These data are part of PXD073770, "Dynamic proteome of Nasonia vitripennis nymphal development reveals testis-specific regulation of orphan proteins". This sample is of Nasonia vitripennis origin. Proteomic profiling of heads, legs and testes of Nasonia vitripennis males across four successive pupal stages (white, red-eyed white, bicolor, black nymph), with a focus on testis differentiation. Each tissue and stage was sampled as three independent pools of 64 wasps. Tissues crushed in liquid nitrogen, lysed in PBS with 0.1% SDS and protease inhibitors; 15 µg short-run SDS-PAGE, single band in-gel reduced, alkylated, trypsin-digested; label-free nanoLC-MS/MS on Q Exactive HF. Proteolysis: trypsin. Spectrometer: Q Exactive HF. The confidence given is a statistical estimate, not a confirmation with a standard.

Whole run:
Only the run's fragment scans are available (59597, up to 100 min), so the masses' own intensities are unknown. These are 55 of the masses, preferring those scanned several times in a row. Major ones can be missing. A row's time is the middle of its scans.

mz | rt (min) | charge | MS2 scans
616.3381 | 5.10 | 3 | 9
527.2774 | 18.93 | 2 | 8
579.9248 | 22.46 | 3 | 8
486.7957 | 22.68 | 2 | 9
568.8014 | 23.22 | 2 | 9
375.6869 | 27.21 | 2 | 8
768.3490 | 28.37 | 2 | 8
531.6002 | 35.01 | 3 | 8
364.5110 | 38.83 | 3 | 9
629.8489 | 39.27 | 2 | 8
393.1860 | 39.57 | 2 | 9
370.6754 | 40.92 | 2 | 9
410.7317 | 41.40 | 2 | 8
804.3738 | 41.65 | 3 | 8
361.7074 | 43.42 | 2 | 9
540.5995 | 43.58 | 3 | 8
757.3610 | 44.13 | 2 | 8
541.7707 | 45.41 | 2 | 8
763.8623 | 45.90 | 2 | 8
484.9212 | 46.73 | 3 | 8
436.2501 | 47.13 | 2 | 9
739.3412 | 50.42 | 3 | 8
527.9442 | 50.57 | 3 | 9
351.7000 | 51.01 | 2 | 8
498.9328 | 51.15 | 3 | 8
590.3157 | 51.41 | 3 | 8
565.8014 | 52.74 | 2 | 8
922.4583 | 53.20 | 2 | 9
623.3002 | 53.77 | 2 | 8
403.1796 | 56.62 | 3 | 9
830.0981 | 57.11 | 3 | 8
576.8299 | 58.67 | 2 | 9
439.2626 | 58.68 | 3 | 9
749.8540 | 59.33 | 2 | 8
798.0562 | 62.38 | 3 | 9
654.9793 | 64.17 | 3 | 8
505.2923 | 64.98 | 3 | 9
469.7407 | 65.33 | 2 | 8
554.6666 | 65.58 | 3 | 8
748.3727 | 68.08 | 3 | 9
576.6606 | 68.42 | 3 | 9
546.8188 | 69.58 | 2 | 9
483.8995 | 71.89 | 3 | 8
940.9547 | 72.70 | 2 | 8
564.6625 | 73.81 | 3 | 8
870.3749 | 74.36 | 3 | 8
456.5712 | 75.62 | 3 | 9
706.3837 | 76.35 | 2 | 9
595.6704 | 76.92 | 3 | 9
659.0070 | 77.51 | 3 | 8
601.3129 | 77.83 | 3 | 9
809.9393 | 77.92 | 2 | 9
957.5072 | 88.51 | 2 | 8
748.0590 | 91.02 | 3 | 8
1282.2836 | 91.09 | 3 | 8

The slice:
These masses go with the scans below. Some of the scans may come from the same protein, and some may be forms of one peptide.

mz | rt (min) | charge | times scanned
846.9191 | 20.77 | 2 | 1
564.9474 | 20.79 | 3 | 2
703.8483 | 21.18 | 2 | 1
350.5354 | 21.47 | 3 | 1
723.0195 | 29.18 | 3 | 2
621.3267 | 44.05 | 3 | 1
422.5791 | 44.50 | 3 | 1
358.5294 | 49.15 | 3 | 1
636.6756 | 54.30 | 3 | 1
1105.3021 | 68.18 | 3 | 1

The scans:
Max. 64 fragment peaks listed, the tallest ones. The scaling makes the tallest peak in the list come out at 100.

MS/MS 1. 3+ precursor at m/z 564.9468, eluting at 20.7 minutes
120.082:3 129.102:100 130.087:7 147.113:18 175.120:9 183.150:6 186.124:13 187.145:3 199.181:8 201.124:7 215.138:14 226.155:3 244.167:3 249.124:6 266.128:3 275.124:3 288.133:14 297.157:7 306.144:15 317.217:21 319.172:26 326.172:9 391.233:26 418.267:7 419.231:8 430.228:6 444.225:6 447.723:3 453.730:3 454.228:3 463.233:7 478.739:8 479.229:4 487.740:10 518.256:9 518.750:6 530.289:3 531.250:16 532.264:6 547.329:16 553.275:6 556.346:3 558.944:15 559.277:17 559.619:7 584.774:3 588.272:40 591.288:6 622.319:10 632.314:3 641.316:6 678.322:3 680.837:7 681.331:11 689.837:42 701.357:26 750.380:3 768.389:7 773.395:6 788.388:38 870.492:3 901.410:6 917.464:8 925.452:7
Assigned peaks: 175.120 [y1 +R], 319.172 [y3 +GS], 531.250 [y5 +PD], 266.128 [y5(2+)], 588.272 [y6 +G], 701.357 [y7 +L], 788.388 [y8 +S], 925.452 [y9 +H], 463.233 [y9(2+)], 584.774 [y11(2+) +DQ], 641.316 [y12(2+) +L], 689.837 [y13(2+) +P], 768.389 [b7], 553.275 [b10(2+) +HSL], 454.228 [y9-H2O(2+)], 518.256 [y10-H2O(2+)], 518.750 [y10-NH3(2+)], 632.314 [y12-H2O(2+)], 680.837 [y13-H2O(2+)], 681.331 [y13-NH3(2+)], 773.395 [y15-H2O(2+)], 297.157 [b3-H2O], 622.319 [b6-H2O], 750.380 [b7-H2O], 444.225 [b8-H2O(2+)], 487.740 [b9-H2O(2+)], 558.944 [prec-H2O(3+)], 559.277 [prec-NH3(3+)], 186.124 [GK internal], 201.124 [SL internal], 226.155 [KP internal], 326.172 [PLD internal], 591.288 [PLDQH internal], 678.322 [PLDQHS internal]
Best candidate: EGKPLDQHSLGPDGSR [0.99]
From: Moesin/ezrin/radixin homolog 1 (A0A7M7LKP3)

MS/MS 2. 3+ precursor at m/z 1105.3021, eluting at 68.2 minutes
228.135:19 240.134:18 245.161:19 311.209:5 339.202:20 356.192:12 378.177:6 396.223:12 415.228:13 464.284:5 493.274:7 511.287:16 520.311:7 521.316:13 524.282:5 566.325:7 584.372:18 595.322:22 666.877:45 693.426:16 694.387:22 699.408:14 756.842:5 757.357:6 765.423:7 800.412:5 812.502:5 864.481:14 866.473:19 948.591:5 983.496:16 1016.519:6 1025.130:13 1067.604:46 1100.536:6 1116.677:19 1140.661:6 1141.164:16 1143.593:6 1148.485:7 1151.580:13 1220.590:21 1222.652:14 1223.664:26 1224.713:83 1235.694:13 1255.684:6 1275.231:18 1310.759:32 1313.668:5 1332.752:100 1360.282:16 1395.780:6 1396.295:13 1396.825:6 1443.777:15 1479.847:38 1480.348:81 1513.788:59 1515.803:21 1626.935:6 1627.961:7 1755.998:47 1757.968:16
Assigned peaks: 584.372 [y6], 1067.604 [y11], 1235.694 [y13 +PA], 1332.752 [y14 +P], 666.877 [y14(2+)], 1755.998 [y18], 1140.661 [y23(2+)], 1224.713 [y25(2+) +PA], 1275.231 [y26(2+) +T], 1310.759 [y27(2+) +A], 1360.282 [y28(2+) +V], 1479.847 [y31(2+) +PAA], 228.135 [b3 +GVA], 356.192 [b4 +Q], 524.282 [b6 +PA], 595.322 [b7 +A], 694.387 [b8 +V], 765.423 [b9 +A], 866.473 [b10 +T], 1443.777 [y15-NH3], 240.134 [PAA internal], 339.202 [PAAV internal], 396.223 [VAQP internal], 464.284 [PAPVV internal], 511.287 [PAAVAT internal], 1480.348 [y31(2+) M+1]
Best candidate: GVAQPAAVATPAPVVTKPVVQPPAPPTSTPAVLGK [0.90]
From: Moesin/ezrin/radixin homolog 1 (A0A7M7LKP3)

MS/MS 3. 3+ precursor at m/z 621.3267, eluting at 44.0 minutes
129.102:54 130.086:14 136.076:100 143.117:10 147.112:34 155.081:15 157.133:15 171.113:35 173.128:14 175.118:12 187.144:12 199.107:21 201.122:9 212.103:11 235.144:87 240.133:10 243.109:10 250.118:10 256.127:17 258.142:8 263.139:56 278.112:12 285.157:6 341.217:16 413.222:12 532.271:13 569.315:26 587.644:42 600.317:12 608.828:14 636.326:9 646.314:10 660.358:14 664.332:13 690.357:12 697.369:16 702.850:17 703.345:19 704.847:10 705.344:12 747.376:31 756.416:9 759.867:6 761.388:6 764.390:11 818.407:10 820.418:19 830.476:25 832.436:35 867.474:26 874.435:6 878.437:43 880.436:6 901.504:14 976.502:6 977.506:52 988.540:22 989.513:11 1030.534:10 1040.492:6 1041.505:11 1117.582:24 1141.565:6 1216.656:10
Assigned peaks: 147.112 [y1 +K], 532.271 [y4 +EQQ], 660.358 [y5 +K], 830.476 [y7 +GL], 901.504 [y8 +A], 988.540 [y9 +S], 1117.582 [y10 +E], 1216.656 [y11 +V], 608.828 [y11(2+)], 690.357 [y12(2+) +Y], 747.376 [y13(2+) +N], 832.436 [y15(2+) +GI], 587.644 [y16(3+) +P], 199.107 [b2 +TP], 256.127 [b3 +G], 646.314 [b6 +INY], 874.435 [b8 +VE], 129.102 [y1-H2O], 130.086 [y1-NH3], 258.142 [y2-NH3], 756.416 [y6-NH3], 600.317 [y11-NH3(2+)], 171.113 [a2], 285.157 [GIN internal], 136.076 [immonium Y]
Best candidate: TPGINYVESAGLKEQQK [0.99]
From: Moesin/ezrin/radixin homolog 1 (A0A7M7LKP3)

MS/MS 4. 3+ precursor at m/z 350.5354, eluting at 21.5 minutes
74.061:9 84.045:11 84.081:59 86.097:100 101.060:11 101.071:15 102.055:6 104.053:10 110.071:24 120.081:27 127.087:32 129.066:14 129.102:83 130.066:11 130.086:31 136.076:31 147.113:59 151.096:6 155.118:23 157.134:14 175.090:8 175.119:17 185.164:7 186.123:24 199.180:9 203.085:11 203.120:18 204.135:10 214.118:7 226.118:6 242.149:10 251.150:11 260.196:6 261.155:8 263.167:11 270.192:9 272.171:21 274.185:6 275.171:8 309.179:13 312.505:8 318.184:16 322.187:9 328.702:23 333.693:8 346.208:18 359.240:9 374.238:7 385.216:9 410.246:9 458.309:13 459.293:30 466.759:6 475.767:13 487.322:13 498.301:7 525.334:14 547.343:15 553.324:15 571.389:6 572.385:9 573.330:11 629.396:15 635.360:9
Assigned peaks: 147.113 [y1 +K], 74.061 [y1(2+)], 385.216 [y3 +TH], 498.301 [y4 +I], 635.360 [y5 +H], 318.184 [y5(2+)], 410.246 [y7(2+) +AL], 475.767 [y8(2+) +M], 129.102 [y1-H2O], 130.086 [y1-NH3], 309.179 [y5-H2O(2+)], 466.759 [y8-H2O(2+)], 203.120 [a2], 322.187 [ALH internal], 84.081 [immonium K-NH3], 86.097 [immonium L/I], 104.053 [immonium M], 110.071 [immonium H]
Best candidate: VMALHITHK [0.99]
From: Moesin/ezrin/radixin homolog 1 (A0A7M7LKP3)
Likely interfering peptide: AGIIAGAK (2+), giving 129.066 [b2], 242.149 [b3], 275.171 [y3], 346.208 [y4], 459.293 [y5], 629.396 [y7]

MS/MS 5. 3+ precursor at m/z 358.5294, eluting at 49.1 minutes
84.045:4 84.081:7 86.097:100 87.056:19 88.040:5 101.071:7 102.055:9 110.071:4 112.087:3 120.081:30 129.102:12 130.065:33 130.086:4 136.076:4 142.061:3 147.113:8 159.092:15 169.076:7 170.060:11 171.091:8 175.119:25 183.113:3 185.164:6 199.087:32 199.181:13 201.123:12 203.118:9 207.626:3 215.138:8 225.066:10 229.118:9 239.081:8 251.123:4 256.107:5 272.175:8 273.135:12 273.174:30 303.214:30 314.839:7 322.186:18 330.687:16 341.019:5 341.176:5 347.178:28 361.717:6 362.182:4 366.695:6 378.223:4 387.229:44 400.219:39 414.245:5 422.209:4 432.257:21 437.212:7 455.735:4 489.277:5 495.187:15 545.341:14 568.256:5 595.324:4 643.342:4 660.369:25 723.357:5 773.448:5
Assigned peaks: 175.119 [y1 +R], 303.214 [y2 +K], 432.257 [y3 +E], 545.341 [y4 +L], 273.174 [y4(2+)], 660.369 [y5 +D], 330.687 [y5(2+)], 773.448 [y6 +L], 387.229 [y6(2+)], 414.245 [y3-H2O], 207.626 [y3-H2O(2+)], 643.342 [y5-NH3], 378.223 [y6-H2O(2+)], 87.056 [a1], 273.135 [a2], 201.123 [LD-CO internal], 229.118 [LD internal], 84.045 [immonium E-H2O], 84.081 [immonium K-NH3], 86.097 [immonium L/I], 88.040 [immonium D], 102.055 [immonium E], 112.087 [immonium R-NH3], 159.092 [immonium W]
Best candidate: NWLDLEKR [0.99]
From: Moesin/ezrin/radixin homolog 1 (A0A7M7LKP3)

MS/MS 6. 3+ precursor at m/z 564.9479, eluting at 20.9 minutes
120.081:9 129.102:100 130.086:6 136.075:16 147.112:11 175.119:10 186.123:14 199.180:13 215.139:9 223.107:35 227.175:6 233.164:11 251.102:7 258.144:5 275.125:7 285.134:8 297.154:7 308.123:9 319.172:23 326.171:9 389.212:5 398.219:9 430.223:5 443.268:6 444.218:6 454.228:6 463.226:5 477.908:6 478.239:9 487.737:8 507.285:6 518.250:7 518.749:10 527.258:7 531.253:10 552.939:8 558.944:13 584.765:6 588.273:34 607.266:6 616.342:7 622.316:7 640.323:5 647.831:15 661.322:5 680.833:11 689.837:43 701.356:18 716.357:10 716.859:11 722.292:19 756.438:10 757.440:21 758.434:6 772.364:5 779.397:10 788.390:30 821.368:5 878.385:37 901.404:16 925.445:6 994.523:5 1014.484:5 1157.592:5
The same precursor as scan 1 and at about the same time. Recurring here: scan 1's y5, y6, y7, y8, y9, y9(2+), y11(2+) and y13(2+).
Assigned peaks: 175.119 [y1 +R], 319.172 [y3 +GS], 531.253 [y5 +PD], 588.273 [y6 +G], 701.356 [y7 +L], 788.390 [y8 +S], 925.445 [y9 +H], 463.226 [y9(2+)], 527.258 [y10(2+) +Q], 584.765 [y11(2+) +D], 689.837 [y13(2+) +PL], 640.323 [b6], 716.357 [b14(2+)], 454.228 [y9-H2O(2+)], 518.250 [y10-H2O(2+)], 518.749 [y10-NH3(2+)], 680.833 [y13-H2O(2+)], 297.154 [b3-H2O], 507.285 [b5-H2O], 622.316 [b6-H2O], 444.218 [b8-H2O(2+)], 487.737 [b9-H2O(2+)], 558.944 [prec-H2O(3+)], 258.144 [SLG internal], 326.171 [PLD internal], 716.859 [b14(2+) M+1]
Best candidate: EGKPLDQHSLGPDGSR [0.99]
From: Moesin/ezrin/radixin homolog 1 (A0A7M7LKP3)

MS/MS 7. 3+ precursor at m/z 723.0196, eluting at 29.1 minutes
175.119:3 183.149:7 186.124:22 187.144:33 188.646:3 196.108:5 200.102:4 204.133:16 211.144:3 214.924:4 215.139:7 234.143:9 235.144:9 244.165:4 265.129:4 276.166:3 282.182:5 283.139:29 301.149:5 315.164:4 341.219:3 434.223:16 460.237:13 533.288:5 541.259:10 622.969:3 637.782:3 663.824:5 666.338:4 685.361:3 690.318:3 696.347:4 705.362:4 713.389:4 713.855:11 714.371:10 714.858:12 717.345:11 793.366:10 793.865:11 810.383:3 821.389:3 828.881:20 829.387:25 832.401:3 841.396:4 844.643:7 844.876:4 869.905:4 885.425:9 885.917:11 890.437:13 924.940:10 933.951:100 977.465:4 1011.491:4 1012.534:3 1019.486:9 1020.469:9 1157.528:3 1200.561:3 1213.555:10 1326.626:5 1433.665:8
Assigned peaks: 204.133 [y2 +GK], 434.223 [y4 +TE], 533.288 [y5 +V], 696.347 [y6 +Y], 890.437 [y8 +GH], 1019.486 [y9 +E], 1213.555 [y11 +GH], 1326.626 [y12 +L], 663.824 [y12(2+)], 793.366 [y15(2+) +SGD], 828.881 [y16(2+) +A], 885.425 [y17(2+) +L], 933.951 [y18(2+) +P], 622.969 [y18(3+)], 301.149 [b3 +DGK], 841.396 [b9], 1011.491 [b11 +LG], 186.124 [y2-H2O], 315.164 [y3-H2O], 924.940 [y18-H2O(2+)], 283.139 [b3-H2O], 717.345 [prec-NH3(3+)], 183.149 [PL-CO internal], 211.144 [PL internal], 282.182 [PLA internal], 541.259 [PLASGD internal], 793.865 [y15(2+) M+1], 829.387 [y16(2+) M+1]
Best candidate: DGKPLASGDLGHEGHYVTEGK [0.99]
From: Moesin/ezrin/radixin homolog 1 (A0A7M7LKP3)

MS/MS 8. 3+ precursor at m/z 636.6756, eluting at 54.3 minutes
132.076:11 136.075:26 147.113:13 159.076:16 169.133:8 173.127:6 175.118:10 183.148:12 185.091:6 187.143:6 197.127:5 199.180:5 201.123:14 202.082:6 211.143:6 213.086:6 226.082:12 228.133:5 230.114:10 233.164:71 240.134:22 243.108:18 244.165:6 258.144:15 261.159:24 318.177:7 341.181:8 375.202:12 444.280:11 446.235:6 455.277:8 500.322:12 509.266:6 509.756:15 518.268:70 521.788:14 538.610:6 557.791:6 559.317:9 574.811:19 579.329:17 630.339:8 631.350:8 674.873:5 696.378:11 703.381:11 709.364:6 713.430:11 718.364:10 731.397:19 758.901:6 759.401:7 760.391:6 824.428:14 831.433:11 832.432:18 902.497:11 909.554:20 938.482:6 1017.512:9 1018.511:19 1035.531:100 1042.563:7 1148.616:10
Assigned peaks: 147.113 [y1 +K], 318.177 [y3 +NG], 446.235 [y4 +Q], 559.317 [y5 +L], 696.378 [y6 +H], 824.428 [y8 +GA], 938.482 [y9 +N], 1035.531 [y10 +P], 518.268 [y10(2+)], 1148.616 [y11 +L], 574.811 [y11(2+)], 631.350 [y12(2+) +L], 674.873 [y13(2+) +S], 703.381 [y14(2+) +G], 261.159 [b2 +FL], 375.202 [b3 +N], 760.391 [b7], 1018.511 [y10-NH3], 509.756 [y10-NH3(2+)], 758.901 [y15-NH3(2+)], 233.164 [a2], 173.127 [SL-CO internal], 183.148 [LP-CO internal], 201.123 [SL internal], 211.143 [LP internal], 228.133 [LN internal], 240.134 [GSL-H2O internal], 243.108 [NQ internal], 258.144 [GSL internal], 759.401 [y15-NH3(2+) M+1]
Best candidate: FLNQGSLLPNGAHLQNGK [0.99]
From: Moesin/ezrin/radixin homolog 1 (A0A7M7LKP3)

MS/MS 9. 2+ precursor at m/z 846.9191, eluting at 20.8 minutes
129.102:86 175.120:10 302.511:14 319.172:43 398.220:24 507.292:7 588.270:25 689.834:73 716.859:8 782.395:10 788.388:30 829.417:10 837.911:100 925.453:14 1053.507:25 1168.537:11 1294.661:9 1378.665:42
Same neutral mass as scan 6, at another charge and at about the same time. The peaks in common include scan 6's y1, y3, y6, y8, y9 and y13(2+).
Assigned peaks: 175.120 [y1 +R], 319.172 [y3 +GS], 588.270 [y6 +GPD], 788.388 [y8 +SL], 925.453 [y9 +H], 1053.507 [y10 +Q], 1168.537 [y11 +D], 1378.665 [y13 +PL], 689.834 [y13(2+)], 782.395 [y15(2+) +GK], 507.292 [b5-H2O], 837.911 [prec-H2O(2+)]
Best candidate: EGKPLDQHSLGPDGSR [0.99]
From: Moesin/ezrin/radixin homolog 1 (A0A7M7LKP3)

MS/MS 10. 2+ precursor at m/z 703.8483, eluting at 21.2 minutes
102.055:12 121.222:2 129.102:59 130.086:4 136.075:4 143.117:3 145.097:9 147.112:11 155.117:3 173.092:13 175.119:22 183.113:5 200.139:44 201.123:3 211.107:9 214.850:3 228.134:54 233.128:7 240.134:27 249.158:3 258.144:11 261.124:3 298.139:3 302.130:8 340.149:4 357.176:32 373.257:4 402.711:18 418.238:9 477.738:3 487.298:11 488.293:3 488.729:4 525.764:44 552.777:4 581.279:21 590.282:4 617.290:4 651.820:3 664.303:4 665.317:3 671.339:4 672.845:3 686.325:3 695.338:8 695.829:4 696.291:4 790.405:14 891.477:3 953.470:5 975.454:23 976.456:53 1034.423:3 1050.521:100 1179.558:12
Assigned peaks: 175.119 [y1 +R], 487.298 [y4 +PSK], 790.405 [y7 +SSE], 953.470 [y8 +Y], 1050.521 [y9 +P], 525.764 [y9(2+)], 1179.558 [y10 +E], 590.282 [y10(2+)], 228.134 [b2 +NL], 357.176 [b3 +E], 617.290 [b5 +PY], 581.279 [y10-H2O(2+)], 211.107 [b2-NH3], 340.149 [b3-NH3], 200.139 [a2], 695.338 [prec-NH3(2+)], 233.128 [PY-CO internal], 261.124 [PY internal], 102.055 [immonium E], 136.075 [immonium Y]
Best candidate: NLEPYSSEPSKR [0.99]
From: Moesin/ezrin/radixin homolog 1 (A0A7M7LKP3)

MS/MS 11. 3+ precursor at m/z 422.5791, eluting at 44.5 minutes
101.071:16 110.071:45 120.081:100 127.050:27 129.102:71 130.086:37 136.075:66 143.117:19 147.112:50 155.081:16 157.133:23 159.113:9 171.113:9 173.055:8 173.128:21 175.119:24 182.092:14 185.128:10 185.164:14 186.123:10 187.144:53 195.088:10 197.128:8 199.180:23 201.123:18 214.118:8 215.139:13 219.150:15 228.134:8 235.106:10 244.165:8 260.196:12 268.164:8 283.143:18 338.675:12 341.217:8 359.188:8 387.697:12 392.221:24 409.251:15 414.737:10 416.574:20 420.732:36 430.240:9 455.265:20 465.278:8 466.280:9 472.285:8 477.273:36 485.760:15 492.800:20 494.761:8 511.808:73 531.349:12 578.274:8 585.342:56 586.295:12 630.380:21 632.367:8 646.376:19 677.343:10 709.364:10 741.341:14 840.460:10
Assigned peaks: 147.112 [y1 +K], 260.196 [y2 +I], 531.349 [y5 +GLT], 646.376 [y6 +D], 392.221 [y7(2+) +H], 840.460 [y8 +G], 420.732 [y8(2+)], 477.273 [y9(2+) +L], 129.102 [y1-H2O], 130.086 [y1-NH3], 182.092 [b2-H2O], 465.278 [b5-H2O], 359.188 [b7-H2O(2+)], 387.697 [b8-H2O(2+)], 494.761 [b10-H2O(2+)], 101.071 [a1], 416.574 [prec-H2O(3+)], 110.071 [immonium H]
Best candidate: QAILGHDGLTIK [0.99]
From: Moesin/ezrin/radixin homolog 1 (A0A7M7LKP3)

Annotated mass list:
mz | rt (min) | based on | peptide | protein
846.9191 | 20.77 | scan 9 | EGKPLDQHSLGPDGSR | Moesin/ezrin/radixin homolog 1 (A0A7M7LKP3)
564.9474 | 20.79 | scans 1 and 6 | EGKPLDQHSLGPDGSR | Moesin/ezrin/radixin homolog 1 (A0A7M7LKP3)
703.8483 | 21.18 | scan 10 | NLEPYSSEPSKR | Moesin/ezrin/radixin homolog 1 (A0A7M7LKP3)
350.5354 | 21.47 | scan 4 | VMALHITHK | Moesin/ezrin/radixin homolog 1 (A0A7M7LKP3)
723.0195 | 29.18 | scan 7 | DGKPLASGDLGHEGHYVTEGK | Moesin/ezrin/radixin homolog 1 (A0A7M7LKP3)
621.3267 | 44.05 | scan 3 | TPGINYVESAGLKEQQK | Moesin/ezrin/radixin homolog 1 (A0A7M7LKP3)
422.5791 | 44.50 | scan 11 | QAILGHDGLTIK | Moesin/ezrin/radixin homolog 1 (A0A7M7LKP3)
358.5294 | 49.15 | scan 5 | NWLDLEKR | Moesin/ezrin/radixin homolog 1 (A0A7M7LKP3)
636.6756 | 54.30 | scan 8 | FLNQGSLLPNGAHLQNGK | Moesin/ezrin/radixin homolog 1 (A0A7M7LKP3)
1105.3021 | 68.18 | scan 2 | GVAQPAAVATPAPVVTKPVVQPPAPPTSTPAVLGK | Moesin/ezrin/radixin homolog 1 (A0A7M7LKP3)

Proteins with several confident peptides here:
- Scans 1, 2, 3, 4, 5, 6, 7, 8, 9, 10 and 11: 9 peptides of Moesin/ezrin/radixin homolog 1 (A0A7M7LKP3). These scans cover residues 87-94, 191-199, 384-395, 695-746, 803-818, 978-998, 1031-1048 and 1134-1145 of its 1996 residues.